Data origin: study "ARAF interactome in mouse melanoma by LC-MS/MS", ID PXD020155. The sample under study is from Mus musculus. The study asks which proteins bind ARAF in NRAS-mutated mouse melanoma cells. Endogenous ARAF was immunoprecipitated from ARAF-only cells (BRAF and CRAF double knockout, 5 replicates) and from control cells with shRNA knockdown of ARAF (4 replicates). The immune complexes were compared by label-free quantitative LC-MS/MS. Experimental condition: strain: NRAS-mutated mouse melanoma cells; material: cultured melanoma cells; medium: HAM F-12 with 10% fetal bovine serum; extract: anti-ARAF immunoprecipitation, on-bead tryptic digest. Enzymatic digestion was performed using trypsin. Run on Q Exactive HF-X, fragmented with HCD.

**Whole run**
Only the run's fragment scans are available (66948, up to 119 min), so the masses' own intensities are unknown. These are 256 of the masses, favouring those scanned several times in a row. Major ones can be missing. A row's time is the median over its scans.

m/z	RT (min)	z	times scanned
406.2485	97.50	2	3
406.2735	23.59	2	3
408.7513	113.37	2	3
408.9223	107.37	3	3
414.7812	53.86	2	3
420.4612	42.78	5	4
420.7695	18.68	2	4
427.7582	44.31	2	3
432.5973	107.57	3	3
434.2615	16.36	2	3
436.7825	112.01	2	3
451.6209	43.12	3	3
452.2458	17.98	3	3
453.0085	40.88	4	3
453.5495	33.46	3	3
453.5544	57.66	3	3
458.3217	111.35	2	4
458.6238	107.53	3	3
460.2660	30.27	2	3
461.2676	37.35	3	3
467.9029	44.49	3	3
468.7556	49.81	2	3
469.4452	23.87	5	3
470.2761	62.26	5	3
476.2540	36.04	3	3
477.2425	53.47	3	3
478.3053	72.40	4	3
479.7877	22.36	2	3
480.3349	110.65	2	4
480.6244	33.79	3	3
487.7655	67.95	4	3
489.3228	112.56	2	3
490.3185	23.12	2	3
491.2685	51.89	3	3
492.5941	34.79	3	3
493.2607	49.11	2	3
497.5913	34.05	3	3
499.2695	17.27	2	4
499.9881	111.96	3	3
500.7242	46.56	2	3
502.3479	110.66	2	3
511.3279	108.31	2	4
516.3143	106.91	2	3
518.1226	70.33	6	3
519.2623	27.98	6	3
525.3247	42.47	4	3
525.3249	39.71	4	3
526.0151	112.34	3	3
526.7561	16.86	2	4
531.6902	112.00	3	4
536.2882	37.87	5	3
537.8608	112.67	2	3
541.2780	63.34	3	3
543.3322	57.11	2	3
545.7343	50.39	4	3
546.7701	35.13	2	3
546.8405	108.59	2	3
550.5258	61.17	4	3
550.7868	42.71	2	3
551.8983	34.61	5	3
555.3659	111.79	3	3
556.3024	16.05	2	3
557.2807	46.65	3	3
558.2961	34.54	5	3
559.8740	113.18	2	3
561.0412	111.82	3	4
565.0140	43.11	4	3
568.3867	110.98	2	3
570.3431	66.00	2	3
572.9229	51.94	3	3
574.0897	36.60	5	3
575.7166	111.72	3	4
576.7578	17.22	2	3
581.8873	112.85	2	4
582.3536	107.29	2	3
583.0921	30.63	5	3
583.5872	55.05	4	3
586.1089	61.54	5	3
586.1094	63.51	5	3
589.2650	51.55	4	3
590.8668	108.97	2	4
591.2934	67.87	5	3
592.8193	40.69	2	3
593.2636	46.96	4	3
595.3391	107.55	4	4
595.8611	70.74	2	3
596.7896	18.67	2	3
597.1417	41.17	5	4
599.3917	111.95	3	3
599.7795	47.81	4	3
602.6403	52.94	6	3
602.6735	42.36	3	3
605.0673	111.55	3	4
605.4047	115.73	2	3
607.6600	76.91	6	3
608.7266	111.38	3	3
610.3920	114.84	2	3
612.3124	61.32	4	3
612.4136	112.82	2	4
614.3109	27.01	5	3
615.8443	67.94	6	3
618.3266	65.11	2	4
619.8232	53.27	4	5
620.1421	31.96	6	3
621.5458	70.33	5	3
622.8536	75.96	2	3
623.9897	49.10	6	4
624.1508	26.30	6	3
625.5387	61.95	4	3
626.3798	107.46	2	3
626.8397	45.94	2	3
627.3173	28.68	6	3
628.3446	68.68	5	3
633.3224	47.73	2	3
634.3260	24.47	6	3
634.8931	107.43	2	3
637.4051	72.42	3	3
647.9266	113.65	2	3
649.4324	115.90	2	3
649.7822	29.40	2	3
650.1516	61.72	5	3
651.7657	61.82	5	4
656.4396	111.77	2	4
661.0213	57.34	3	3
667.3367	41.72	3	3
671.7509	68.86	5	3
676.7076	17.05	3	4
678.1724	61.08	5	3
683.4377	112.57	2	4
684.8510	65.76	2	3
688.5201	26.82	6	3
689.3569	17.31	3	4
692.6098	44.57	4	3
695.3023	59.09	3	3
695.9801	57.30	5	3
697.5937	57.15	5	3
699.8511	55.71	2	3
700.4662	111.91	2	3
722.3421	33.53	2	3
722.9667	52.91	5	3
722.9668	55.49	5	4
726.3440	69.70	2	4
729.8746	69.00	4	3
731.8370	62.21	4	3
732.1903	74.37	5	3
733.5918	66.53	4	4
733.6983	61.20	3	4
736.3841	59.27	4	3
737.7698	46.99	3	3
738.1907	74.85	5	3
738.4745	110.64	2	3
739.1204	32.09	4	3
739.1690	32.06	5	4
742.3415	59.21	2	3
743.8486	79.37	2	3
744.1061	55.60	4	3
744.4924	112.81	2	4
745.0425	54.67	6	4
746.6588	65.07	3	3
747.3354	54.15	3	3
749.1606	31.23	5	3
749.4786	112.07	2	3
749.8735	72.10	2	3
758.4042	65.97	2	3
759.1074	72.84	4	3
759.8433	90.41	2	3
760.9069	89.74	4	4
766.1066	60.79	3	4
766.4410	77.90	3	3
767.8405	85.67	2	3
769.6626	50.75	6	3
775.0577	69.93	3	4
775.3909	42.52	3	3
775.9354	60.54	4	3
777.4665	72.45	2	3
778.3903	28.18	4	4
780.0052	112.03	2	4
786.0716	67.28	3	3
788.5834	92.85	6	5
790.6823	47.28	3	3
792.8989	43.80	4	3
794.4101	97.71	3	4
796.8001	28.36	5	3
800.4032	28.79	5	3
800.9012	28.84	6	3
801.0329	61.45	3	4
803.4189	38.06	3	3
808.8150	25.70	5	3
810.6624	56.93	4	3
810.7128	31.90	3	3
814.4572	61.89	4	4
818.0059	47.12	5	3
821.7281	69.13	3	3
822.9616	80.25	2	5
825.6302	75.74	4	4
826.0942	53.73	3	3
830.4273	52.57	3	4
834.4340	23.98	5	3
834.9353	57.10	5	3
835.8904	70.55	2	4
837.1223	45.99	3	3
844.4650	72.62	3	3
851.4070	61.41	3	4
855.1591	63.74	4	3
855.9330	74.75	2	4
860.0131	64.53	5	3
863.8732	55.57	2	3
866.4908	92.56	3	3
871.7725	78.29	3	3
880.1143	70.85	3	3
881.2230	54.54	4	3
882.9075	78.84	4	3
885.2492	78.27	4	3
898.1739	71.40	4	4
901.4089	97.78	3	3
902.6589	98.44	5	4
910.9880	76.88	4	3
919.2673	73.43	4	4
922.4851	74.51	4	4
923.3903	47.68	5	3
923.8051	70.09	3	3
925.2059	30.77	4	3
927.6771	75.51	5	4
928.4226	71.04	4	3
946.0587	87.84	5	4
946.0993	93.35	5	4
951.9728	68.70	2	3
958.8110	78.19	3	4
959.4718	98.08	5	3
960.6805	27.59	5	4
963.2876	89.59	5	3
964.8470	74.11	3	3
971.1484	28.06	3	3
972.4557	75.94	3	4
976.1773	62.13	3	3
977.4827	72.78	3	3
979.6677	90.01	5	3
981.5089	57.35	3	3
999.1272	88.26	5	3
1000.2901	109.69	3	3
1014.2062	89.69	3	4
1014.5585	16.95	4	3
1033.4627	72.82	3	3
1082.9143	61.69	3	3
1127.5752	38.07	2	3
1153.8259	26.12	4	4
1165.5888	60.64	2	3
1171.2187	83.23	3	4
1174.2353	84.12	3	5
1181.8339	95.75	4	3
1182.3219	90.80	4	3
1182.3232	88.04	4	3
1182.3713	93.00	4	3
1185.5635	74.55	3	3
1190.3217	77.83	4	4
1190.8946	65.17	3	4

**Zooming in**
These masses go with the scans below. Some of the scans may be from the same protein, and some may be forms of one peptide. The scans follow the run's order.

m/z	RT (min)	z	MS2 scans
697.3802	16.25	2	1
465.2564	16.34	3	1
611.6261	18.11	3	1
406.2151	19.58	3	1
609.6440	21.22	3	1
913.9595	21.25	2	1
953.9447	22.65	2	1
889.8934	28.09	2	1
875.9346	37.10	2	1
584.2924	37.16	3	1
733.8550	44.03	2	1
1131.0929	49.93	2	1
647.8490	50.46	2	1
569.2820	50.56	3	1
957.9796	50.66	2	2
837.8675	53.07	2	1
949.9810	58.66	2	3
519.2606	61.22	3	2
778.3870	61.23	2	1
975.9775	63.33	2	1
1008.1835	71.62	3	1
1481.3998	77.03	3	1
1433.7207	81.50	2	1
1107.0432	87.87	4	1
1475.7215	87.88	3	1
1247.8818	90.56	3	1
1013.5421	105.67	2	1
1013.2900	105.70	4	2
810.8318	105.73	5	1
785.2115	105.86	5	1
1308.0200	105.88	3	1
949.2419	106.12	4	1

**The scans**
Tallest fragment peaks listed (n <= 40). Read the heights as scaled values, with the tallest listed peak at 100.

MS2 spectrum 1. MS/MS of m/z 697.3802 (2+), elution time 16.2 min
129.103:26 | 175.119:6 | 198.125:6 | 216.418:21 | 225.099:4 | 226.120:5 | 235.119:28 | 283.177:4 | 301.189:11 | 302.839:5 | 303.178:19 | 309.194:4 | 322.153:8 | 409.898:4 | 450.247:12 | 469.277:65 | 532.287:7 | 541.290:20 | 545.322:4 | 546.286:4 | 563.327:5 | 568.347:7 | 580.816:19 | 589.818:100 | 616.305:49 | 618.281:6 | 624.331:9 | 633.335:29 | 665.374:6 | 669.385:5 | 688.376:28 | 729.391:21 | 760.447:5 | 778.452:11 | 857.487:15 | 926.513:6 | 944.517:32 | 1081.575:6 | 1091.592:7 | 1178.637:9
What each peak is: 175.12 (y1), 303.18 (y2), 616.31 (y5), 729.39 (y6), 857.49 (y7), 944.52 (y8), 1081.58 (y9), 541.29 (y9^2), 1178.64 (y10), 589.82 (y10^2), 633.34 (y11^2), 450.25 (b4), 665.37 (b6), 778.45 (b7), 1091.59 (b10), 926.51 (y8-H2O), 532.29 (y9-H2O^2), 580.82 (y10-H2O^2), 624.33 (y11-H2O^2), 198.13 (b2-H2O), 760.45 (b7-H2O), 688.38 (precursor-H2O^2), 225.10 (int(HS)), 235.12 (int(PH)), 322.15 (int(SPH)), 563.33 (int(PHSKL))
Leading candidate: KSPHSKLPSEQR - confident
Protein: Serine/threonine-protein kinase A-Raf (Araf, P04627)

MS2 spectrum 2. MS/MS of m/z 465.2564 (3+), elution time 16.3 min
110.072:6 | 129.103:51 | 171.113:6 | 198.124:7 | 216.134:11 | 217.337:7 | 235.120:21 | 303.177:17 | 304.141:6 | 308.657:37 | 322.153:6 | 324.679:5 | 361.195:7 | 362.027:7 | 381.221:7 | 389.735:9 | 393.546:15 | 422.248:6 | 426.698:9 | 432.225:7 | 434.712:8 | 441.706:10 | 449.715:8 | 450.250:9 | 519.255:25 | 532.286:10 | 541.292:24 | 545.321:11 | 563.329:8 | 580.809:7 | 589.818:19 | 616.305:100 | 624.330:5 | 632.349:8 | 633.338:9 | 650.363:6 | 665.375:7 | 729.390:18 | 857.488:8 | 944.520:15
The same neutral mass as scan 1, in a different charge state and at about the same time. Recurring here: that scan's y2, y5, y6, y7, y8, y9^2, y10^2 and y11^2.
What each peak is: 303.18 (y2), 432.23 (y3), 519.26 (y4), 616.31 (y5), 308.66 (y5^2), 729.39 (y6), 857.49 (y7), 944.52 (y8), 541.29 (y9^2), 361.20 (y9^3), 589.82 (y10^2), 393.55 (y10^3), 633.34 (y11^2), 216.13 (b2), 450.25 (b4), 665.38 (b6), 389.74 (b7^2), 532.29 (y9-H2O^2), 580.81 (y10-H2O^2), 624.33 (y11-H2O^2), 198.12 (b2-H2O), 324.68 (b6-NH3^2), 381.22 (b7-NH3^2), 235.12 (int(PH)), 304.14 (int(SPH-H2O)), 322.15 (int(SPH)), 563.33 (int(PHSKL)), 110.07 (Imm-H)
Leading candidate: KSPHSKLPSEQR - confident
Protein: Serine/threonine-protein kinase A-Raf (Araf, P04627)

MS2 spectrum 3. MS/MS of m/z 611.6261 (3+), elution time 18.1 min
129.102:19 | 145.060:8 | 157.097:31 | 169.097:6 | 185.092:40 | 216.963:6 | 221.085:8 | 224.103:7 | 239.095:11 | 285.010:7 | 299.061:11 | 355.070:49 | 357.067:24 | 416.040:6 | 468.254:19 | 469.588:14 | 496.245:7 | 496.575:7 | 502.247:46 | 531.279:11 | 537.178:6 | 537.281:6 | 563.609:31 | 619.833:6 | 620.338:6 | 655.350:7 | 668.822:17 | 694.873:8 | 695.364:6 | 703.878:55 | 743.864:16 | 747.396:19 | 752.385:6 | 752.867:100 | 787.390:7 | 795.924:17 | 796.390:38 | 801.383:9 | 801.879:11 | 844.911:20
What each peak is: 468.25 (y4), 668.82 (y12^2), 752.87 (y14^2), 796.39 (y15^2), 844.91 (y16^2), 563.61 (y16^3), 145.06 (b2), 129.10 (y1-H2O), 537.28 (y5-H3PO4), 619.83 (y12-H3PO4^2), 655.35 (y13-H3PO4^2), 703.88 (y14-H3PO4^2), 743.86 (y14-H2O^2), 747.40 (y15-H3PO4^2), 787.39 (y15-H2O^2), 795.92 (y16-H3PO4^2), 224.10 (b3-H2O), 157.10 (int(SP-CO)), 169.10 (int(PA)), 185.09 (int(SP)), 620.34 (y12-H3PO4^2 iso1)
Leading candidate: GSPSPASVSSGRKS[Phospho]PHSK - tentative; alternatively GSPSPAS[Phospho]VSSGRKSPHSK - doubtful; alternatively GSPSPASVS[Phospho]SGRKSPHSK - doubtful
The doubt is over which residue is modified.
Protein: Serine/threonine-protein kinase A-Raf (Araf, P04627)

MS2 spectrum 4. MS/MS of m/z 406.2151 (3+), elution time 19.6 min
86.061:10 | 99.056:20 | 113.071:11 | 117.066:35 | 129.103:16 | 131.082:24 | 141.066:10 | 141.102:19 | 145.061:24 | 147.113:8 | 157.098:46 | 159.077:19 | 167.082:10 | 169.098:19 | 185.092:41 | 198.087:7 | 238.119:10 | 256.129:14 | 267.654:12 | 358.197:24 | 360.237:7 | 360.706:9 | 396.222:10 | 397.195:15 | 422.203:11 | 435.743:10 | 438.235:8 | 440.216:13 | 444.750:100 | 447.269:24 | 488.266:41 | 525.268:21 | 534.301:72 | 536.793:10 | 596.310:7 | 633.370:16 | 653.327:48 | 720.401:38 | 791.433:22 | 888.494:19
What each peak is: 147.11 (y1), 360.24 (y3), 447.27 (y4), 534.30 (y5), 267.65 (y5^2), 633.37 (y6), 720.40 (y7), 360.71 (y7^2), 791.43 (y8), 396.22 (y8^2), 888.49 (y9), 444.75 (y9^2), 488.27 (y10^2), 536.79 (y11^2), 358.20 (y11^3), 145.06 (b2), 129.10 (y1-H2O), 435.74 (y9-H2O^2), 117.07 (a2), 131.08 (int(AS-CO)), 141.07 (int(AS-H2O)), 141.10 (int(PA-CO)), 157.10 (int(SP-CO)), 159.08 (int(AS)), 167.08 (int(SP-H2O)), 169.10 (int(PA)), 185.09 (int(SP)), 238.12 (int(SPA-H2O)), 256.13 (int(SPA)), 440.22 (int(PSPAS))
Leading candidate: GSPSPASVSSGRK - confident
Protein: Serine/threonine-protein kinase A-Raf (Araf, P04627)

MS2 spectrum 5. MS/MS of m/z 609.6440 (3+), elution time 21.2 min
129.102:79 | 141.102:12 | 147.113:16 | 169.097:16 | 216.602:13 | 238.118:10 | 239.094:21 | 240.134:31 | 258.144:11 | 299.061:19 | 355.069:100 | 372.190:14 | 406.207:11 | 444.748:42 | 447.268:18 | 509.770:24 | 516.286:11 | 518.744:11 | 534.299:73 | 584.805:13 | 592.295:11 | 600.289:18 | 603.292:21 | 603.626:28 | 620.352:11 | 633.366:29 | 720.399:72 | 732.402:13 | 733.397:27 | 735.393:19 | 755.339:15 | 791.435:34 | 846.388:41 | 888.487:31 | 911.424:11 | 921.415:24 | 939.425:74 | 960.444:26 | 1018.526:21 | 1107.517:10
Relative to scan 4, this peptide measures about 610.29 Da heavier. The peaks in common include that scan's y1, y4, y5, y6, y7, y8, y9 and y9^2. Shifted by that mass: that scan's b2 to 755.34 (b9 here).
What each peak is: 147.11 (y1), 447.27 (y4), 534.30 (y5), 633.37 (y6), 720.40 (y7), 791.44 (y8), 888.49 (y9), 444.75 (y9^2), 735.39 (y15^2), 755.34 (b9), 939.43 (b11), 518.74 (b12^2), 1107.52 (b13), 129.10 (y1-H2O), 516.29 (y5-H2O), 921.42 (b11-H2O), 141.10 (int(AP-CO)), 169.10 (int(AP)), 240.13 (int(ASV-H2O)), 258.14 (int(ASV))
Leading candidate: GGDGAPRGSPSPASVSSGRK - fairly confident
Protein: Serine/threonine-protein kinase A-Raf (Araf, P04627)

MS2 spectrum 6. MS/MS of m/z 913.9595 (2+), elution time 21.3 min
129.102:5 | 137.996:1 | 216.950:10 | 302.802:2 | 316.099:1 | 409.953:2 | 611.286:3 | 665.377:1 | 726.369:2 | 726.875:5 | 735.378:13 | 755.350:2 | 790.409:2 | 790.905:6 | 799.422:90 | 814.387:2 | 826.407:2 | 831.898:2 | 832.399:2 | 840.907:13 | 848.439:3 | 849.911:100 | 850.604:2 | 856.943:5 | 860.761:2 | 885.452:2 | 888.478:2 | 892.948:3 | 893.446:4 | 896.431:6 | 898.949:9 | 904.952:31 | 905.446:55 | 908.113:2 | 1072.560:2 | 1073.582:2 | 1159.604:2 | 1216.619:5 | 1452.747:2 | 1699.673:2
What each peak is: 888.48 (y9), 1072.56 (y11), 1159.60 (y12), 1216.62 (y13), 799.42 (y17^2), 856.94 (y18^2), 885.45 (y19^2), 611.29 (b7), 755.35 (b9), 840.91 (b19^2), 129.10 (y1-H2O), 1452.75 (y15-NH3), 726.88 (y15-NH3^2), 790.41 (y17-H2O^2), 790.91 (y17-NH3^2), 848.44 (y18-NH3^2), 831.90 (b19-H2O^2), 832.40 (b19-NH3^2), 904.95 (precursor-H2O^2), 905.45 (precursor-NH3^2)
Leading candidate: GGDGAPRGSPSPASVSSGRK - fairly confident
Protein: Serine/threonine-protein kinase A-Raf (Araf, P04627)

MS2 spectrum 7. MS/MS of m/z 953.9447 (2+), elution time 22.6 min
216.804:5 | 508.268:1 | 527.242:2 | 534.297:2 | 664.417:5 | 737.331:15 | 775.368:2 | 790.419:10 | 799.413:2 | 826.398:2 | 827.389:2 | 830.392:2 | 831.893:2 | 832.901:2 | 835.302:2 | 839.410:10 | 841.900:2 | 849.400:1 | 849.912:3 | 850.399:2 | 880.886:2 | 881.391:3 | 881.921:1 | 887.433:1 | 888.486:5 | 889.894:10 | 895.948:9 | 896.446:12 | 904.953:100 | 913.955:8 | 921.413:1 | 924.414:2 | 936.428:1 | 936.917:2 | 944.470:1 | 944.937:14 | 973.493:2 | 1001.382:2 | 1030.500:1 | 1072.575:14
Compared with scan 5, the neutral mass is about 79.96 Da heavier. The peaks in common include that scan's y5 and y9. Moved by the same mass, divided by the ion's charge: scan 5's b9 to 835.30, y15^2 to 775.37.
What each peak is: 534.30 (y5), 888.49 (y9), 1072.58 (y11), 775.37 (y15^2), 839.41 (y17^2), 835.30 (b9), 880.89 (b19^2), 790.42 (y17-H3PO4^2), 830.39 (y17-H2O^2), 737.33 (b9-H3PO4), 921.41 (b11-H3PO4), 1001.38 (b11-H2O), 831.89 (b19-H3PO4^2), 904.95 (precursor-H3PO4^2), 944.94 (precursor-H2O^2), 881.39 (b19^2 iso1)
Leading candidate: GGDGAPRGS[Phospho]PSPASVSSGRK - fairly confident
Protein: Serine/threonine-protein kinase A-Raf (Araf, P04627)

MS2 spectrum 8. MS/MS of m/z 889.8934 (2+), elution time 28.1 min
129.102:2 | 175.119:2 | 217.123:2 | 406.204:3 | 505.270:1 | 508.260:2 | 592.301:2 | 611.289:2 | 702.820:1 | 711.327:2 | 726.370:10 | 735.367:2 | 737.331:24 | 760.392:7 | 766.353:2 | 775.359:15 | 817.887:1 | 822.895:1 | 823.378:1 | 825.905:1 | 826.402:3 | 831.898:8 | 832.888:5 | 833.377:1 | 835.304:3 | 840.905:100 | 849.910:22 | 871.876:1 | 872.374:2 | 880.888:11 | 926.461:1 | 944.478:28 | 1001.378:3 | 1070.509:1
Against scan 7, the neutral mass is about 128.10 Da lighter. Shared peaks include that scan's b9. Moved by the same mass, divided by the ion's charge: scan 7's y5 to 406.20 (y4 here), y9 to 760.39 (y8 here), y11 to 944.48 (y10 here), y15^2 to 711.33 (y14^2 here), y17^2 to 775.36 (y16^2 here).
What each peak is: 175.12 (y1), 406.20 (y4), 505.27 (y5), 592.30 (y6), 760.39 (y8), 944.48 (y10), 711.33 (y14^2), 775.36 (y16^2), 611.29 (b7), 835.30 (b9), 926.46 (y10-H2O), 1070.51 (y12-H3PO4), 702.82 (y14-NH3^2), 726.37 (y16-H3PO4^2), 766.35 (y16-H2O^2), 737.33 (b9-H3PO4), 1001.38 (b11-H2O), 840.91 (precursor-H3PO4^2), 880.89 (precursor-H2O^2)
Leading candidate: GGDGAPRGS[Phospho]PSPASVSSGR - confident
Protein: Serine/threonine-protein kinase A-Raf (Araf, P04627)

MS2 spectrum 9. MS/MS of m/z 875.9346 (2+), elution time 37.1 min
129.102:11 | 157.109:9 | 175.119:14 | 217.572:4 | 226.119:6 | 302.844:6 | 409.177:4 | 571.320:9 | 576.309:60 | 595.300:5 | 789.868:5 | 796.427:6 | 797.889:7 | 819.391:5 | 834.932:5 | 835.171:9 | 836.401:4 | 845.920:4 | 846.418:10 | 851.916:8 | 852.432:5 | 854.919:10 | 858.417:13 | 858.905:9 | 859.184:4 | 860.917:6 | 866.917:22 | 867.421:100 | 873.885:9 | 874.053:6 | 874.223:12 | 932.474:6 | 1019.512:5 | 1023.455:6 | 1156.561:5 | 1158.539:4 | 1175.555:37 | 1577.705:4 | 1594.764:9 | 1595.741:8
What each peak is: 175.12 (y1), 576.31 (y6), 1019.51 (y10), 1156.56 (y11), 1594.76 (y14), 797.89 (y14^2), 595.30 (b4), 819.39 (b6), 932.47 (b7), 1175.56 (b9), 157.11 (y1-H2O), 1158.54 (b9-NH3), 867.42 (precursor-NH3^2)
Leading candidate: RQFYHSIQDLSGGSR - confident
Protein: Serine/threonine-protein kinase A-Raf (Araf, P04627)

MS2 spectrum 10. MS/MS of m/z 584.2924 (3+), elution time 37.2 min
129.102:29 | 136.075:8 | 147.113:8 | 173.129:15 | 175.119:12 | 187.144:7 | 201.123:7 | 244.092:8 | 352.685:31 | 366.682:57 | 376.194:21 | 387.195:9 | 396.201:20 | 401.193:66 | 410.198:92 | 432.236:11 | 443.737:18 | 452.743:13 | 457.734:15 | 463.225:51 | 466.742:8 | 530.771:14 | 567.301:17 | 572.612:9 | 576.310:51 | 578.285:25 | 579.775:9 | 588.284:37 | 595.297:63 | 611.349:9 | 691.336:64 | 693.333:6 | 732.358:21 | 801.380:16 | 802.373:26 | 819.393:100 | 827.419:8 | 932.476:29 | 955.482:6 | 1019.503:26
The same neutral mass as scan 9, at another charge and at about the same time. Recurring here: scan 9's b4, b6, b7, y1, y6 and y10.
What each peak is: 175.12 (y1), 376.19 (y4), 463.23 (y5), 576.31 (y6), 691.34 (y7), 1019.50 (y10), 432.24 (b3), 595.30 (b4), 732.36 (b5), 366.68 (b5^2), 819.39 (b6), 410.20 (b6^2), 932.48 (b7), 466.74 (b7^2), 530.77 (b8^2), 588.28 (b9^2), 801.38 (b6-H2O), 401.19 (b6-H2O^2), 457.73 (b7-H2O^2), 579.78 (b9-NH3^2), 567.30 (a4), 578.29 (precursor-H2O^3), 173.13 (int(SI-CO)), 201.12 (int(SI)), 244.09 (int(QD)), 136.08 (Imm-Y)
Leading candidate: RQFYHSIQDLSGGSR - confident
Protein: Serine/threonine-protein kinase A-Raf (Araf, P04627)

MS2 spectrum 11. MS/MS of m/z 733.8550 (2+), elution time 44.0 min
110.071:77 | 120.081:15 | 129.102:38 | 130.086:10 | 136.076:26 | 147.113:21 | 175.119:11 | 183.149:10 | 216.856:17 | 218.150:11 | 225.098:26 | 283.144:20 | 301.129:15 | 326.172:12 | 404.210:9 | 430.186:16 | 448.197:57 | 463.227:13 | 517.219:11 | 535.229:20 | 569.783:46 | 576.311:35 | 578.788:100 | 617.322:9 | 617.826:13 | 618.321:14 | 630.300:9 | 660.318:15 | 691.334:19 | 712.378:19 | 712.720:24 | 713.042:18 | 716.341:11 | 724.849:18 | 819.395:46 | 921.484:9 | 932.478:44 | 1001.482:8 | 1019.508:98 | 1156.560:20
Relative to scan 9, this peptide measures about 284.16 Da lighter. The peaks in common include that scan's y1, y6, y10 and y11. Moved by the same mass: that scan's b6 to 535.23 (b4 here).
What each peak is: 175.12 (y1), 463.23 (y5), 576.31 (y6), 691.33 (y7), 819.40 (y8), 932.48 (y9), 1019.51 (y10), 1156.56 (y11), 578.79 (y11^2), 660.32 (y12^2), 448.20 (b3), 535.23 (b4), 569.78 (y11-H2O^2), 430.19 (b3-H2O), 517.22 (b4-H2O), 630.30 (b5-H2O), 283.14 (a2), 724.85 (precursor-H2O^2), 225.10 (int(HS)), 301.13 (int(YH)), 110.07 (Imm-H), 120.08 (Imm-F), 136.08 (Imm-Y)
Leading candidate: FYHSIQDLSGGSR - confident
Protein: Serine/threonine-protein kinase A-Raf (Araf, P04627)

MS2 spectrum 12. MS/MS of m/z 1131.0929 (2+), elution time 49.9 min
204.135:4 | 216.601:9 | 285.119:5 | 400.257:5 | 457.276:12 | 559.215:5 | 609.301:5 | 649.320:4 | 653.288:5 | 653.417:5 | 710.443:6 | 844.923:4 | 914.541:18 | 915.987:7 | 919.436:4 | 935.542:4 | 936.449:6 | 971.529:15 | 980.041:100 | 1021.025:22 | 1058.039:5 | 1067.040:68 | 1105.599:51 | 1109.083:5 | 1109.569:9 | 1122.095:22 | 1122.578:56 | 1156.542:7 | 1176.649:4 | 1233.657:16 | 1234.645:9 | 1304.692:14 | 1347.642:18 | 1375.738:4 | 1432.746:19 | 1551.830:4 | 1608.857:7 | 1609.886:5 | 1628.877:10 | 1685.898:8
What each peak is: 914.54 (y9), 1551.83 (y16), 1608.86 (y17), 980.04 (y20^2), 1347.64 (b13), 1058.04 (b21^2), 971.53 (y20-NH3^2), 1122.10 (precursor-H2O^2), 1122.58 (precursor-NH3^2)
Leading candidate: [Acetyl]-MEPPRGPPVSGAEPSRAVGTVK - tentative
Protein: Serine/threonine-protein kinase A-Raf (Araf, P04627), if the peptide is right

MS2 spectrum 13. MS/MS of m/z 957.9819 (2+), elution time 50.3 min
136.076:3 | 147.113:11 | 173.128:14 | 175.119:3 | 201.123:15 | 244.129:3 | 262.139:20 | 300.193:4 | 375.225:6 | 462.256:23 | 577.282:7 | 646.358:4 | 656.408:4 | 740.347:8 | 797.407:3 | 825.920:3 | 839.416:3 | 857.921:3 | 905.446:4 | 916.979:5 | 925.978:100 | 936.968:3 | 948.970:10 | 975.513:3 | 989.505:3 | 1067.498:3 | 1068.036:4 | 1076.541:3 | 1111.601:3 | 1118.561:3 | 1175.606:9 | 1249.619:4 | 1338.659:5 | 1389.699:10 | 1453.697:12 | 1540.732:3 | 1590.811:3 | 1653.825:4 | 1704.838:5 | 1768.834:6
What each peak is: 147.11 (y1), 262.14 (y2), 375.23 (y3), 462.26 (y4), 577.28 (y5), 740.35 (y6), 839.42 (y7), 857.92 (y15^2), 201.12 (b2), 300.19 (b3), 656.41 (b6), 989.51 (b9), 1076.54 (b10), 1175.61 (b11), 1338.66 (b12), 1453.70 (b13), 1540.73 (b14), 1653.83 (b15), 1768.83 (b16), 244.13 (y2-H2O), 825.92 (y15-CH4SO^2), 1389.70 (b13-CH4SO), 1704.84 (b16-CH4SO), 173.13 (a2), 925.98 (precursor-CH4SO^2), 948.97 (precursor-H2O^2), 136.08 (Imm-Y)
Leading candidate: TVVTVREGM[Oxidation]SVYDSLDK - confident
Protein: Serine/threonine-protein kinase A-Raf (Araf, P04627)

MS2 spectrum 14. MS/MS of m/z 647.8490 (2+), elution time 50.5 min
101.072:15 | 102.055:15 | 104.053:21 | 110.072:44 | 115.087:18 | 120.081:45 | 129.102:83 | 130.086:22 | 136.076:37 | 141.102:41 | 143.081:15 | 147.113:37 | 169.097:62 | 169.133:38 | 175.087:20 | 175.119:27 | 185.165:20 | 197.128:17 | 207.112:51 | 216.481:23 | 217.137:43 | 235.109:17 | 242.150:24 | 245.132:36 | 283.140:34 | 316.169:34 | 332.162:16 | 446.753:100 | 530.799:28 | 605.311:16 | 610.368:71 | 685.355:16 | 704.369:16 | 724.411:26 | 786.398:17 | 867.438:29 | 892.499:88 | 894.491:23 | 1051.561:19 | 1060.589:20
What each peak is: 175.12 (y1), 610.37 (y5), 724.41 (y6), 892.50 (y8), 446.75 (y8^2), 1060.59 (y10), 530.80 (y10^2), 235.11 (b2), 332.16 (b3), 207.11 (a2), 283.14 (int(PAN)), 101.07 (Imm-Q), 120.08 (Imm-F)
Leading candidate: SFPAPANPPLQR - confident
Protein: Serine/threonine-protein kinase A-Raf (Araf, P04627)

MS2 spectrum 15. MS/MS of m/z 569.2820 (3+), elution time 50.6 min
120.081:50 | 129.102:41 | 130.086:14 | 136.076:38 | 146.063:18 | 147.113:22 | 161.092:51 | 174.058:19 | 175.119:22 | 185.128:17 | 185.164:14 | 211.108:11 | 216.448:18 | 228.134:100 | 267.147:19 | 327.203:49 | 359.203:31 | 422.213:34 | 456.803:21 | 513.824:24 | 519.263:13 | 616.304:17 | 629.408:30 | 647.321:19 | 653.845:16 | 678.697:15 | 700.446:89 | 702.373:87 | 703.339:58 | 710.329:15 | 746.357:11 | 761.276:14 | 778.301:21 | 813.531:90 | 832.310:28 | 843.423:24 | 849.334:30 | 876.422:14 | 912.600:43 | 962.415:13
What each peak is: 175.12 (y1), 359.20 (y3), 616.30 (y6), 703.34 (y7), 653.85 (y13^2), 702.37 (y14^2), 174.06 (b1), 710.33 (b6), 146.06 (a1)
Leading candidate: [Acetyl]-MEPPRGPPVSGAEPSR - confident
Protein: Serine/threonine-protein kinase A-Raf (Araf, P04627)

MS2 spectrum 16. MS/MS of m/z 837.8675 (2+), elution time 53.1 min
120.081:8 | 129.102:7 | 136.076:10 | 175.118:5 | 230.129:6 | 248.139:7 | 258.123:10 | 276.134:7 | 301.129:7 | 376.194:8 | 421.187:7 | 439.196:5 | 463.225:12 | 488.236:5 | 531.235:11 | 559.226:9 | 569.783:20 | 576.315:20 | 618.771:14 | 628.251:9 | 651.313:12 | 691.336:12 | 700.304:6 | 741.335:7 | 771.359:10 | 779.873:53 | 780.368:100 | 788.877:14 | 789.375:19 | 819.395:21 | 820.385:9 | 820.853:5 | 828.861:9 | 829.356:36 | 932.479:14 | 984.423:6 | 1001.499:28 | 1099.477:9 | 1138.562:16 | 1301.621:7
Against scan 10, this peptide measures about 76.13 Da lighter. Shared peaks include scan 10's y1, y4, y5, y6 and y7.
What each peak is: 175.12 (y1), 376.19 (y4), 463.23 (y5), 576.32 (y6), 691.34 (y7), 819.40 (y8), 932.48 (y9), 1099.48 (y10), 618.77 (y11^2), 700.30 (y12^2), 276.13 (b2), 439.20 (b3), 1001.50 (y10-H3PO4), 1138.56 (y11-H3PO4), 569.78 (y11-H3PO4^2), 1301.62 (y12-H3PO4), 651.31 (y12-H3PO4^2), 258.12 (b2-H2O), 421.19 (b3-H2O), 559.23 (b4-NH3), 248.14 (a2), 788.88 (precursor-H3PO4^2), 828.86 (precursor-H2O^2), 829.36 (precursor-NH3^2), 301.13 (int(YH)), 120.08 (Imm-F), 136.08 (Imm-Y), 789.38 (precursor-H3PO4^2 iso1)
Leading candidate: QFYHS[Phospho]IQDLSGGSR - confident
Protein: Serine/threonine-protein kinase A-Raf (Araf, P04627)

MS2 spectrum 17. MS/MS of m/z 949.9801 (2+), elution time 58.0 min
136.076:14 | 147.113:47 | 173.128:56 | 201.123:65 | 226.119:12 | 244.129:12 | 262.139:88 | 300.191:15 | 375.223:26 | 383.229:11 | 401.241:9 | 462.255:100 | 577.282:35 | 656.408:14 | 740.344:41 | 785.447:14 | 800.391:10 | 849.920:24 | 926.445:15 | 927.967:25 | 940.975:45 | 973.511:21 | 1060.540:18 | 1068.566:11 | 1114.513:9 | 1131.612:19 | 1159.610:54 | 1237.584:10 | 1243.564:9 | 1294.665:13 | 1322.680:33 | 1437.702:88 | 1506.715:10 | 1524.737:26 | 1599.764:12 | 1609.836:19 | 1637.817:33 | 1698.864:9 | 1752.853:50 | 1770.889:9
Against scan 13, the neutral mass is about 16.00 Da lighter. Shared peaks include that scan's b3, b6, y1, y2, y3, y4, y5 and y6. Moved by the same mass: that scan's b9 to 973.51, b10 to 1060.54, b11 to 1159.61, b12 to 1322.68, b13 to 1437.70.
What each peak is: 147.11 (y1), 262.14 (y2), 375.22 (y3), 462.26 (y4), 577.28 (y5), 740.34 (y6), 926.45 (y8), 1114.51 (y10), 1599.76 (y14), 800.39 (y14^2), 849.92 (y15^2), 201.12 (b2), 300.19 (b3), 401.24 (b4), 656.41 (b6), 785.45 (b7), 973.51 (b9), 1060.54 (b10), 1159.61 (b11), 1322.68 (b12), 1437.70 (b13), 1524.74 (b14), 1637.82 (b15), 1752.85 (b16), 244.13 (y2-H2O), 383.23 (b4-H2O), 1506.72 (b14-H2O), 173.13 (a2), 1131.61 (a11), 940.98 (precursor-H2O^2), 136.08 (Imm-Y)
Leading candidate: TVVTVREGMSVYDSLDK - confident
Protein: Serine/threonine-protein kinase A-Raf (Araf, P04627)

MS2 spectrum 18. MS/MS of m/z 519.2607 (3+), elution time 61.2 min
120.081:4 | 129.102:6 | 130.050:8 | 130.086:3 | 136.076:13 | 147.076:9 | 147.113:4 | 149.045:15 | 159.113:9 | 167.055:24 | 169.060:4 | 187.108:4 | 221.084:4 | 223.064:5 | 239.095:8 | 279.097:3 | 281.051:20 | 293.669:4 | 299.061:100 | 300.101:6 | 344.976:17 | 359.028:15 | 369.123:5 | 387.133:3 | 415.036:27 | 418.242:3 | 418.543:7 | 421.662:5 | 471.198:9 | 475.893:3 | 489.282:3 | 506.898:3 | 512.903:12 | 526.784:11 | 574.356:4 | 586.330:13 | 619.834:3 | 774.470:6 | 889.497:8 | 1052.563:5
What each peak is: 147.11 (y1), 574.36 (y5), 774.47 (y7), 889.50 (y8), 1052.56 (y9), 526.78 (y9^2), 619.83 (y11^2), 129.10 (y1-H2O), 130.09 (y1-NH3), 169.06 (b2-H2O), 300.10 (b3-H2O), 387.13 (b4-H2O), 136.08 (Imm-Y)
Leading candidate: EGMSVYDSLDKALK - fairly confident
Protein: Serine/threonine-protein kinase A-Raf (Araf, P04627)

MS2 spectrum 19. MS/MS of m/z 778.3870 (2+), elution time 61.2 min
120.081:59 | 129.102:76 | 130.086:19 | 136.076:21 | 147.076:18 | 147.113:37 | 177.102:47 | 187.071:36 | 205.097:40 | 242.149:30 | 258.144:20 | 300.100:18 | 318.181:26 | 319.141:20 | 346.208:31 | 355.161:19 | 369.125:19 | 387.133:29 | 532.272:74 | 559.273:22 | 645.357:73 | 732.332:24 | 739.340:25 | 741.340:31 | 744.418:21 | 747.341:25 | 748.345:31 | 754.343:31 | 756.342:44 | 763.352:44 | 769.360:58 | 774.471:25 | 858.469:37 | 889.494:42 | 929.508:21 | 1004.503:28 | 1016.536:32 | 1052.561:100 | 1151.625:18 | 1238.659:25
Same neutral mass as scan 18, in a different charge state and at about the same time. Recurring here: scan 18's y1, y7, y8 and y9.
What each peak is: 147.11 (y1), 774.47 (y7), 889.49 (y8), 1052.56 (y9), 1151.63 (y10), 1238.66 (y11), 187.07 (b2), 129.10 (y1-H2O), 130.09 (y1-NH3), 300.10 (b3-H2O), 387.13 (b4-H2O), 136.08 (Imm-Y)
Leading candidate: EGMSVYDSLDKALK - confident
Protein: Serine/threonine-protein kinase A-Raf (Araf, P04627)

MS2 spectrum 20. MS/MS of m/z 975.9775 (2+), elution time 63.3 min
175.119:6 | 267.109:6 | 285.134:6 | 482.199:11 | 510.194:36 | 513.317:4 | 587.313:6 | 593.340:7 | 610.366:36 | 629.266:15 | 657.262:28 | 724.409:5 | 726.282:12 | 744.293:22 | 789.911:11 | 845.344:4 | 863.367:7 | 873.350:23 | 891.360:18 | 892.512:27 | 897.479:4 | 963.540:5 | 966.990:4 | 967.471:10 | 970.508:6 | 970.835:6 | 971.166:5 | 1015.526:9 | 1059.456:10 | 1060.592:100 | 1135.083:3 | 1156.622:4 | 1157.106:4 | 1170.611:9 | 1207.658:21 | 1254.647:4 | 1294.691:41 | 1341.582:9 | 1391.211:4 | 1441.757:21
Relative to scan 14, this peptide measures about 656.26 Da heavier. The peaks in common include scan 14's y1, y5, y6 and y10. Shifted by that mass: scan 14's b2 to 891.36 (b7 here).
What each peak is: 175.12 (y1), 513.32 (y4), 610.37 (y5), 724.41 (y6), 963.54 (y9), 1060.59 (y10), 1207.66 (y11), 1294.69 (y12), 1441.76 (y13), 789.91 (y14^2), 510.19 (b4), 657.26 (b5), 744.29 (b6), 891.36 (b7), 1059.46 (b9), 1341.58 (b12), 593.34 (y5-NH3), 726.28 (b6-H2O), 873.35 (b7-H2O), 482.20 (a4), 629.27 (a5), 863.37 (a7), 967.47 (precursor-NH3^2), 267.11 (int(EH)), 285.13 (int(HF))
Leading candidate: DQEHFSFPAPANPPLQR - confident
Protein: Serine/threonine-protein kinase A-Raf (Araf, P04627)

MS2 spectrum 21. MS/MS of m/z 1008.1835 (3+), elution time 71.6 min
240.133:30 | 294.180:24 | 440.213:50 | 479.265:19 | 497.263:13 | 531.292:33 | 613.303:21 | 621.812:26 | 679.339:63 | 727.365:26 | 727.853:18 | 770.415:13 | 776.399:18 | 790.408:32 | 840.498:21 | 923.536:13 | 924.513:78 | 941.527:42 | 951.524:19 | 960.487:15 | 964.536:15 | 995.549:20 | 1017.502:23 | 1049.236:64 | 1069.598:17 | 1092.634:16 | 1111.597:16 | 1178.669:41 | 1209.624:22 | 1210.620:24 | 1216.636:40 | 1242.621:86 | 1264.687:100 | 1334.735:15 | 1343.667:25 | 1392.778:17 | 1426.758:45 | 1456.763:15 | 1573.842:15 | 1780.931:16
What each peak is: 679.34 (y5), 776.40 (y6), 960.49 (y8), 1017.50 (y9), 1242.62 (y11), 621.81 (y11^2), 1343.67 (y12), 1456.76 (y13), 613.30 (b5), 1210.62 (b11), 727.37 (b13^2), 1780.93 (b16)
Leading candidate: RQQEAPSNLSVNELLTPQGPSPFTQQR - fairly confident
Protein: Serine/threonine-protein kinase A-Raf (Araf, P04627)

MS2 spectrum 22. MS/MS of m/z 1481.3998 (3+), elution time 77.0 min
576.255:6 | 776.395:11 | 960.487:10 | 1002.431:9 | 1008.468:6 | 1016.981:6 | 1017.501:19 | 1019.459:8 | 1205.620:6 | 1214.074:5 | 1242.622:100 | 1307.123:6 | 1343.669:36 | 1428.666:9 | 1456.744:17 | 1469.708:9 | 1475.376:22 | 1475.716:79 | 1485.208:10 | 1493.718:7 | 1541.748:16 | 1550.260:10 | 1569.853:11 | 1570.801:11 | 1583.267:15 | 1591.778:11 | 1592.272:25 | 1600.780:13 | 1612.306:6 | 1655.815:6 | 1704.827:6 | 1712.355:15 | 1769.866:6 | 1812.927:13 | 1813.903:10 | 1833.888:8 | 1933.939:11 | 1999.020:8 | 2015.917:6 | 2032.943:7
Compared with scan 21, this peptide measures about 1419.65 Da heavier. Shared peaks include scan 21's y6, y8, y9, y11, y12 and y13. Moved by the same mass: that scan's b5 to 2032.94 (b18 here).
What each peak is: 776.40 (y6), 960.49 (y8), 1017.50 (y9), 1242.62 (y11), 1343.67 (y12), 1456.74 (y13), 1569.85 (y14), 1812.93 (y16), 1999.02 (y18), 1205.62 (y22^2), 1612.31 (y30^2), 1655.82 (y31^2), 1712.36 (y32^2), 1769.87 (y33^2), 1933.94 (y36^2), 576.26 (b4), 1019.46 (b8), 1704.83 (b15), 2032.94 (b18), 1016.98 (b18^2), 1493.72 (b27^2), 1550.26 (b28^2), 1600.78 (b29^2), 1833.89 (b34^2), 1002.43 (b8-NH3), 2015.92 (b18-NH3), 1008.47 (b18-NH3^2), 1214.07 (b22-NH3^2), 1307.12 (b24-NH3^2), 1428.67 (b26-NH3^2), 1485.21 (b27-NH3^2), 1541.75 (b28-NH3^2), 1591.78 (b29-H2O^2), 1592.27 (b29-NH3^2), 1475.38 (precursor-H2O^3), 1475.72 (precursor-NH3^3)
Leading candidate: QFYHSIQDLSGGSRQQEAPSNLSVNELLTPQGPSPFTQQR - fairly confident
Protein: Serine/threonine-protein kinase A-Raf (Araf, P04627)

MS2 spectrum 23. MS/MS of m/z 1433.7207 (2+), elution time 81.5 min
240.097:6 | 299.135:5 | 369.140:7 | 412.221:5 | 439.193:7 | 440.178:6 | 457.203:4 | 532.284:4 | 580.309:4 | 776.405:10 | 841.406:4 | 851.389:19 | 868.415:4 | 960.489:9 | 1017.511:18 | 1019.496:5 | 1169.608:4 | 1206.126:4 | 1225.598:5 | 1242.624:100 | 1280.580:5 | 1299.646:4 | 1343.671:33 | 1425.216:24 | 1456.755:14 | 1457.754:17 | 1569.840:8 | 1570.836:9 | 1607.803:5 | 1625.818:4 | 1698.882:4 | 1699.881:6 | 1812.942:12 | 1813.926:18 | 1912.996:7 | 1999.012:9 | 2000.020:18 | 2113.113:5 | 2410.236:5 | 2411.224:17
Relative to scan 21, the neutral mass is about 156.10 Da lighter. Shared peaks include that scan's y6, y8, y9, y11, y12 and y13. Moved by the same mass: that scan's b5 to 457.20 (b4 here).
What each peak is: 532.28 (y4), 776.41 (y6), 960.49 (y8), 1017.51 (y9), 1242.62 (y11), 1343.67 (y12), 1456.76 (y13), 1569.84 (y14), 1698.88 (y15), 1999.01 (y18), 2410.24 (y22), 457.20 (b4), 868.42 (b8), 1225.60 (y11-NH3), 240.10 (b2-NH3), 369.14 (b3-NH3), 439.19 (b4-H2O), 440.18 (b4-NH3), 851.39 (b8-NH3), 1280.58 (b12-NH3), 1607.80 (b15-NH3), 1425.22 (precursor-NH3^2), 299.14 (int(PSN)), 412.22 (int(PSNL)), 1457.75 (y13 iso1), 1570.84 (y14 iso1), 1699.88 (y15 iso1), 2000.02 (y18 iso1)
Leading candidate: QQEAPSNLSVNELLTPQGPSPFTQQR - fairly confident
Protein: Serine/threonine-protein kinase A-Raf (Araf, P04627)

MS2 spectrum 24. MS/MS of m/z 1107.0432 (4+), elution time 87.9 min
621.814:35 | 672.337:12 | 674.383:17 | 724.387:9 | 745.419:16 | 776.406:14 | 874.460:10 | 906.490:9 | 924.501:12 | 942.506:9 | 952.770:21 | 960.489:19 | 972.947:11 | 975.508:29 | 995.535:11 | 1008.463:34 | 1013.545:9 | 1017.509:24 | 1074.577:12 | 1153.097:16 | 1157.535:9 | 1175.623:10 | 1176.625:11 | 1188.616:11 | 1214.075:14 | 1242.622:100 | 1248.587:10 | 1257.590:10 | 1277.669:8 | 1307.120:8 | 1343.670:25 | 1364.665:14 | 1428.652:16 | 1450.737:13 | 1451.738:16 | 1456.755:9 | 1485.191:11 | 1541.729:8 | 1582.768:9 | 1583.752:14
Relative to scan 22, the neutral mass is about 17.03 Da lighter. The peaks in common include that scan's y6, y8, y9, y11, y12 and y13. Shifted by that mass, divided by the ion's charge: that scan's b18^2 to 1008.46, b27^2 to 1485.19, b28^2 to 1541.73.
What each peak is: 776.41 (y6), 960.49 (y8), 1017.51 (y9), 1242.62 (y11), 621.81 (y11^2), 1343.67 (y12), 672.34 (y12^2), 1456.76 (y13), 972.95 (b17^2), 1008.46 (b18^2), 1157.54 (b21^2), 1214.08 (b22^2), 1257.59 (b23^2), 1307.12 (b24^2), 1428.65 (b26^2), 952.77 (b26^3), 1485.19 (b27^2), 1541.73 (b28^2), 1248.59 (b23-H2O^2), 1583.75 (b29-NH3^2)
Leading candidate: [Gln->pyro-Glu]-QFYHSIQDLSGGSRQQEAPSNLSVNELLTPQGPSPFTQQR - fairly confident
Protein: Serine/threonine-protein kinase A-Raf (Araf, P04627)

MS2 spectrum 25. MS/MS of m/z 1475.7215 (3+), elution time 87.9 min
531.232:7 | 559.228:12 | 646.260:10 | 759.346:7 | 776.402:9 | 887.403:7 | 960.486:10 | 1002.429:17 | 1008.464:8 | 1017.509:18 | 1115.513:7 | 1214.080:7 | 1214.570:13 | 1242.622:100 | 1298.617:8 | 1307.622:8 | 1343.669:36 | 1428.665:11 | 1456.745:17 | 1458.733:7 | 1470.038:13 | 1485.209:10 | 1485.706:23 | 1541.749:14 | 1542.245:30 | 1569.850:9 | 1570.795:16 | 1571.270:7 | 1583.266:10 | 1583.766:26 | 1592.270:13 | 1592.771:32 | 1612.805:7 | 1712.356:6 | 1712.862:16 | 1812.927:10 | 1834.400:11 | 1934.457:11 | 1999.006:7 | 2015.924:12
The same neutral mass as scan 24, in a different charge state and at about the same time. The peaks in common include that scan's b27^2, b28^2, y6, y8, y9, y11, y12 and y13.
What each peak is: 776.40 (y6), 960.49 (y8), 1017.51 (y9), 1242.62 (y11), 1343.67 (y12), 1456.75 (y13), 1569.85 (y14), 1812.93 (y16), 1999.01 (y18), 1712.36 (y32^2), 559.23 (b4), 646.26 (b5), 759.35 (b6), 887.40 (b7), 1002.43 (b8), 1115.51 (b9), 2015.92 (b18), 1008.46 (b18^2), 1214.08 (b22^2), 1428.67 (b26^2), 1485.21 (b27^2), 1541.75 (b28^2), 1592.27 (b29^2), 1298.62 (b24-NH3^2), 1583.27 (b29-H2O^2), 1583.77 (b29-NH3^2), 531.23 (a4), 1470.04 (precursor-NH3^3), 1485.71 (b27^2 iso1), 1542.25 (b28^2 iso1), 1592.77 (b29^2 iso1), 1712.86 (y32^2 iso1)
Leading candidate: [Gln->pyro-Glu]-QFYHSIQDLSGGSRQQEAPSNLSVNELLTPQGPSPFTQQR - fairly confident
Protein: Serine/threonine-protein kinase A-Raf (Araf, P04627)

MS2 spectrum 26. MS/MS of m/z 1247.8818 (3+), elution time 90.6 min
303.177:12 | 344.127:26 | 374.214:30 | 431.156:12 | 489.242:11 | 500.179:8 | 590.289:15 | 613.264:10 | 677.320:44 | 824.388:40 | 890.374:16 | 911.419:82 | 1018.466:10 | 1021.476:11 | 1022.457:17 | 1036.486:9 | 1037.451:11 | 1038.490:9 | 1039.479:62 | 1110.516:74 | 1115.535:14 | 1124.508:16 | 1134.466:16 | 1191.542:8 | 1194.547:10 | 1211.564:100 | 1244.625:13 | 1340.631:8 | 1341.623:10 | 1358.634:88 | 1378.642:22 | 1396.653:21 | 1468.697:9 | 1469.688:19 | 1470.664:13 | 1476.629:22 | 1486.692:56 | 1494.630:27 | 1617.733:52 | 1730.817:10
What each peak is: 303.18 (y3), 374.21 (y4), 489.24 (y5), 590.29 (y6), 677.32 (y7), 824.39 (y8), 911.42 (y9), 1039.48 (y10), 1110.52 (y11), 1211.56 (y12), 1358.63 (y13), 1486.69 (y14), 1617.73 (y15), 1730.82 (y16), 1124.51 (y21^2), 1134.47 (b10), 1494.63 (b14), 1021.48 (y10-H2O), 1022.46 (y10-NH3), 1194.55 (y12-NH3), 1340.63 (y13-H2O), 1036.49 (b10-H3PO4), 1396.65 (b14-H3PO4), 1476.63 (b14-H2O), 344.13 (int(PMD)), 431.16 (int(PMDS)), 1341.62 (y13-H2O iso1)
Leading candidate: STST[Phospho]PNVHMVSTTAPMDSSLMQFTAQSFSTDAAGR - tentative; alternatively STS[Phospho]TPNVHMVSTTAPMDSSLMQFTAQSFSTDAAGR - doubtful; alternatively ST[Phospho]STPNVHMVSTTAPMDSSLMQFTAQSFSTDAAGR - doubtful; alternatively S[Phospho]TSTPNVHMVSTTAPMDSSLMQFTAQSFSTDAAGR - doubtful
The doubt is over which residue is modified.
Protein: Serine/threonine-protein kinase A-Raf (Araf, P04627)

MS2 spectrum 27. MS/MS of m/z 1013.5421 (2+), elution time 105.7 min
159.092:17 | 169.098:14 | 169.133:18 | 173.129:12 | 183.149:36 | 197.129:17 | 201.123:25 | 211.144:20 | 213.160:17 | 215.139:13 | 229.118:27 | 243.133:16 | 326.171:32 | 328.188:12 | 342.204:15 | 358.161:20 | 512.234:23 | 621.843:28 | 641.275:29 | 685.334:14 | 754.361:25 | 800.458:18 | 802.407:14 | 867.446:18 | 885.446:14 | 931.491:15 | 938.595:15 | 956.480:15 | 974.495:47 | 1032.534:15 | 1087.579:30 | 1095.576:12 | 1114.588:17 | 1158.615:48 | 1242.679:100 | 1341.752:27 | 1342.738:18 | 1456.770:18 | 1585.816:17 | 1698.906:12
What each peak is: 800.46 (y6), 931.49 (y7), 1032.53 (y8), 1242.68 (y10), 621.84 (y10^2), 1341.75 (y11), 1456.77 (y12), 1585.82 (y13), 1698.91 (y14), 229.12 (b2), 328.19 (b3), 685.33 (b6), 1095.58 (b10), 201.12 (a2), 342.20 (int(EVL)), 358.16 (int(LED))
Leading candidate: VEVLEDVPLTMHNFVRK - confident
Protein: Serine/threonine-protein kinase A-Raf (Araf, P04627)

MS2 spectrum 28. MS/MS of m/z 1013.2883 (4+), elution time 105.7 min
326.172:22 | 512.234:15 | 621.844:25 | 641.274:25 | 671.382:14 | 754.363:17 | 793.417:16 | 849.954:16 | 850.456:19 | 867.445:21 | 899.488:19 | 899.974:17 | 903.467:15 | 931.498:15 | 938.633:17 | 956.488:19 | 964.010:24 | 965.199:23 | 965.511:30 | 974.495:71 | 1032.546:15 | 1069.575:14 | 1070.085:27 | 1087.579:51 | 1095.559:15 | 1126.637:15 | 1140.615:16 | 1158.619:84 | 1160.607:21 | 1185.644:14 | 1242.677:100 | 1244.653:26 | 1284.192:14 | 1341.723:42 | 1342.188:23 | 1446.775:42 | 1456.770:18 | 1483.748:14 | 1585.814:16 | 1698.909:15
Compared with scan 27, this peptide measures about 2024.05 Da heavier. Shared peaks include that scan's y7, y8, y10, y10^2, y12, y13 and y14.
What each peak is: 931.50 (y7), 1032.55 (y8), 1242.68 (y10), 621.84 (y10^2), 671.38 (y11^2), 1456.77 (y12), 1585.81 (y13), 793.42 (y13^2), 1698.91 (y14), 849.95 (y14^2), 899.49 (y15^2), 964.01 (y16^2), 1070.09 (y18^2), 1126.64 (y19^2), 1284.19 (y22^2), 1446.78 (y25^2), 903.47 (b8), 974.50 (b9), 1087.58 (b10), 1158.62 (b11), 956.49 (b18^2), 1069.58 (b10-H2O), 1140.62 (b11-H2O), 326.17 (int(PLD)), 512.23 (int(PLDGE)), 641.27 (int(PLDGEE)), 850.46 (y14^2 iso1)
Leading candidate: KTVTAWDTAIAPLDGEELIVEVLEDVPLTMHNFVRK - fairly confident
Protein: Serine/threonine-protein kinase A-Raf (Araf, P04627)

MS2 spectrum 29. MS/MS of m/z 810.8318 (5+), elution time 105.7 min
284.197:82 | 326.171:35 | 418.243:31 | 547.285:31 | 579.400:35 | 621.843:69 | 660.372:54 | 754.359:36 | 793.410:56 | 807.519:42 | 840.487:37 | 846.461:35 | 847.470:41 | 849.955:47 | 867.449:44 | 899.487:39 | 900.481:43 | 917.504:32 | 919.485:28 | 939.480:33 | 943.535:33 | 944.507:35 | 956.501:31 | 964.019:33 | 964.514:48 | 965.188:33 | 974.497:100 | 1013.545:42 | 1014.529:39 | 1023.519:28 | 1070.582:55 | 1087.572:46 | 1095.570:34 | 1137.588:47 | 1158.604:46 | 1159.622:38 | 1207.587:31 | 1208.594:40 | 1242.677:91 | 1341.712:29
Same neutral mass as scan 28, in a different charge state and at about the same time. Recurring here: scan 28's b11, b18^2, y10, y10^2, y13^2, y14^2, y15^2 and y16^2.
What each peak is: 1242.68 (y10), 621.84 (y10^2), 793.41 (y13^2), 849.96 (y14^2), 899.49 (y15^2), 964.02 (y16^2), 1013.55 (y17^2), 1341.71 (y23^2), 974.50 (b9), 1087.57 (b10), 1158.60 (b11), 956.50 (b18^2), 1014.53 (y8-H2O), 326.17 (int(PLD)), 964.51 (y16^2 iso1)
Leading candidate: KTVTAWDTAIAPLDGEELIVEVLEDVPLTMHNFVRK - fairly confident
Protein: Serine/threonine-protein kinase A-Raf (Araf, P04627)

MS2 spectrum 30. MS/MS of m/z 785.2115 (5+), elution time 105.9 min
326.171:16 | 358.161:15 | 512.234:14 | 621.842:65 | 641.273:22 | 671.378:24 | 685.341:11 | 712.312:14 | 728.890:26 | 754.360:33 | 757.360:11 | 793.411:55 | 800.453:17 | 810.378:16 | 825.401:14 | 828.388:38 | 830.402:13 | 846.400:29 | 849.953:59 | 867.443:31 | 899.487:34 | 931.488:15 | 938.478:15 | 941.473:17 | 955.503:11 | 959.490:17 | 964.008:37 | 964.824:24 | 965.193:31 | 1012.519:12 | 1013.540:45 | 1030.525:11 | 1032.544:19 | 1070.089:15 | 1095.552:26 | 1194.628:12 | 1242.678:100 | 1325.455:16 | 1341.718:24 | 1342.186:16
Compared with scan 29, this peptide measures about 128.10 Da lighter. The peaks in common include scan 29's y10, y10^2, y13^2, y14^2, y15^2, y16^2 and y17^2. Moved by the same mass: that scan's b9 to 846.40 (b8 here), b10 to 959.49 (b9 here), b11 to 1030.53 (b10 here).
What each peak is: 800.45 (y6), 931.49 (y7), 1032.54 (y8), 1242.68 (y10), 621.84 (y10^2), 671.38 (y11^2), 728.89 (y12^2), 793.41 (y13^2), 849.95 (y14^2), 899.49 (y15^2), 964.01 (y16^2), 1013.54 (y17^2), 1070.09 (y18^2), 846.40 (b8), 959.49 (b9), 1030.53 (b10), 955.50 (y16-NH3^2), 757.36 (b7-H2O), 828.39 (b8-H2O), 941.47 (b9-H2O), 1012.52 (b10-H2O), 326.17 (int(PLD)), 358.16 (int(LED)), 512.23 (int(PLDGE)), 641.27 (int(PLDGEE))
Leading candidate: TVTAWDTAIAPLDGEELIVEVLEDVPLTMHNFVRK - fairly confident
Protein: Serine/threonine-protein kinase A-Raf (Araf, P04627)

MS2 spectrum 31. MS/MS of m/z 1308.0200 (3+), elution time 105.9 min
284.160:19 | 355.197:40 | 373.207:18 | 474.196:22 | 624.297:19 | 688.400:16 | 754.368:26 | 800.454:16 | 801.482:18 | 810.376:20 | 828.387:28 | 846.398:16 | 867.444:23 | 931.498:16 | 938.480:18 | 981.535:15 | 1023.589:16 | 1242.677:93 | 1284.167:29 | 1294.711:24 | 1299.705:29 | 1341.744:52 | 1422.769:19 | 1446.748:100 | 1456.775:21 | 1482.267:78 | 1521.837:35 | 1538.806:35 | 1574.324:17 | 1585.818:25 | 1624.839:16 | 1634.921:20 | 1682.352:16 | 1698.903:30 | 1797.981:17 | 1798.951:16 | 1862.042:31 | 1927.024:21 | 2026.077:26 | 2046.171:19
The same neutral mass as scan 30, at another charge and at about the same time. The peaks in common include scan 30's b8, y6, y7 and y10.
What each peak is: 800.45 (y6), 931.50 (y7), 1242.68 (y10), 1341.74 (y11), 1456.78 (y12), 1585.82 (y13), 1698.90 (y14), 1797.98 (y15), 1927.02 (y16), 2026.08 (y17), 1284.17 (y22^2), 1446.75 (y25^2), 1482.27 (y26^2), 1538.81 (y27^2), 1574.32 (y28^2), 1624.84 (y29^2), 1682.35 (y30^2), 373.21 (b4), 846.40 (b8), 284.16 (b3-H2O), 355.20 (b4-H2O), 828.39 (b8-H2O), 474.20 (int(TAWD))
Leading candidate: TVTAWDTAIAPLDGEELIVEVLEDVPLTMHNFVRK - confident
Protein: Serine/threonine-protein kinase A-Raf (Araf, P04627)
Likely also present: GADNLVAINLIVQHIQDILNGGLSK/2 at m/z 1308.23, with 688.40 (y7), 801.48 (y8), 981.54 (b10), 1294.71 (y12), 1422.77 (y13), 1521.84 (y14), 1634.92 (y15), 1862.04 (y17), 2046.17 (y19)

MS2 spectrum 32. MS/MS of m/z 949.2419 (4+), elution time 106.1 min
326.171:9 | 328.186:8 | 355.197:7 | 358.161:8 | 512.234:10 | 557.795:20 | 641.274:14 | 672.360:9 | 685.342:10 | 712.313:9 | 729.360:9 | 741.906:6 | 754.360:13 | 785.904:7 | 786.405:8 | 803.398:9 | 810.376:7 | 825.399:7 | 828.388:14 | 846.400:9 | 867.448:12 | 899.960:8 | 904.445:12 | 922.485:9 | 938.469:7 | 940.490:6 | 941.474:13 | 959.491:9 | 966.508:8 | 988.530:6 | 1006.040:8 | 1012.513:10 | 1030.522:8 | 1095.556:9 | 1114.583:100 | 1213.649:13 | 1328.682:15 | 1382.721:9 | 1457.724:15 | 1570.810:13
Relative to scan 30, this peptide measures about 128.08 Da lighter. Recurring here: scan 30's b8, b9 and b10. Moved by the same mass, divided by the ion's charge: that scan's y6 to 672.36 (y5 here), y7 to 803.40 (y6 here), y8 to 904.45 (y7 here), y10 to 1114.58 (y9 here), y10^2 to 557.80 (y9^2 here).
What each peak is: 672.36 (y5), 803.40 (y6), 904.45 (y7), 1114.58 (y9), 557.80 (y9^2), 1213.65 (y10), 1328.68 (y11), 1457.72 (y12), 729.36 (y12^2), 1570.81 (y13), 785.90 (y13^2), 899.96 (y15^2), 1006.04 (y17^2), 1382.72 (y24^2), 846.40 (b8), 959.49 (b9), 1030.52 (b10), 940.49 (y16-H2O^2), 355.20 (b4-H2O), 828.39 (b8-H2O), 941.47 (b9-H2O), 1012.51 (b10-H2O), 326.17 (int(PLD)), 328.19 (int(VEV)), 358.16 (int(LED)), 512.23 (int(PLDGE)), 641.27 (int(PLDGEE)), 786.41 (y13^2 iso1)
Leading candidate: TVTAWDTAIAPLDGEELIVEVLEDVPLTMHNFVR - fairly confident
Protein: Serine/threonine-protein kinase A-Raf (Araf, P04627)

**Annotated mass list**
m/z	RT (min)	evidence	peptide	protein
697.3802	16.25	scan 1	KSPHSKLPSEQR	Araf
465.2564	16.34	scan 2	KSPHSKLPSEQR	Araf
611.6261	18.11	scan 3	GSPSPASVSSGRKS[Phospho]PHSK (site uncertain)	Araf
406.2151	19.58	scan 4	GSPSPASVSSGRK	Araf
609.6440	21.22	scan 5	GGDGAPRGSPSPASVSSGRK	Araf
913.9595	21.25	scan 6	GGDGAPRGSPSPASVSSGRK	Araf
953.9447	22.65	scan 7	GGDGAPRGS[Phospho]PSPASVSSGRK	Araf
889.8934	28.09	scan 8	GGDGAPRGS[Phospho]PSPASVSSGR	Araf
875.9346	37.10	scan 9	RQFYHSIQDLSGGSR	Araf
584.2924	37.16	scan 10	RQFYHSIQDLSGGSR	Araf
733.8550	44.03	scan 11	FYHSIQDLSGGSR	Araf
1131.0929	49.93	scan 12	[Acetyl]-MEPPRGPPVSGAEPSRAVGTVK (uncertain)	Araf, if the peptide is right
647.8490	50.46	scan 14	SFPAPANPPLQR	Araf
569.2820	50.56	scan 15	[Acetyl]-MEPPRGPPVSGAEPSR	Araf
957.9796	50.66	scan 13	TVVTVREGM[Oxidation]SVYDSLDK	Araf
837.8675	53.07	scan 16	QFYHS[Phospho]IQDLSGGSR	Araf
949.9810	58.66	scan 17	TVVTVREGMSVYDSLDK	Araf
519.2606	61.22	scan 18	EGMSVYDSLDKALK	Araf
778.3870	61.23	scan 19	EGMSVYDSLDKALK	Araf
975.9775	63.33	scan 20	DQEHFSFPAPANPPLQR	Araf
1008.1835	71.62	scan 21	RQQEAPSNLSVNELLTPQGPSPFTQQR	Araf
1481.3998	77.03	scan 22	QFYHSIQDLSGGSRQQEAPSNLSVNELLTPQGPSPFTQQR	Araf
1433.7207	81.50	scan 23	QQEAPSNLSVNELLTPQGPSPFTQQR	Araf
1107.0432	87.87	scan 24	[Gln->pyro-Glu]-QFYHSIQDLSGGSRQQEAPSNLSVNELLTPQGPSPFTQQR	Araf
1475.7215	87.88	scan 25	[Gln->pyro-Glu]-QFYHSIQDLSGGSRQQEAPSNLSVNELLTPQGPSPFTQQR	Araf
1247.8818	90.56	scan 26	STST[Phospho]PNVHMVSTTAPMDSSLMQFTAQSFSTDAAGR (site uncertain)	Araf
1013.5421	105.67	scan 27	VEVLEDVPLTMHNFVRK	Araf
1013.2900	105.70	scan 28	KTVTAWDTAIAPLDGEELIVEVLEDVPLTMHNFVRK	Araf
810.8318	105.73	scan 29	KTVTAWDTAIAPLDGEELIVEVLEDVPLTMHNFVRK	Araf
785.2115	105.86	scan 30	TVTAWDTAIAPLDGEELIVEVLEDVPLTMHNFVRK	Araf
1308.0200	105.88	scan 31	TVTAWDTAIAPLDGEELIVEVLEDVPLTMHNFVRK	Araf
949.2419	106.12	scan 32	TVTAWDTAIAPLDGEELIVEVLEDVPLTMHNFVR	Araf

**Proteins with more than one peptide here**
- Scans 1, 2, 3, 4, 5, 6, 7, 8, 9, 10, 11, 13, 14, 15, 16, 17, 18, 19, 20, 21, 22, 23, 24, 25, 26, 27, 28, 29, 30, 31 and 32: 21 peptides of Serine/threonine-protein kinase A-Raf (Araf, P04627). These scans cover residues 1-16, 31-50, 69-104, 152-209 and 212-277 of its 604 residues. Scan 12 may belong here too.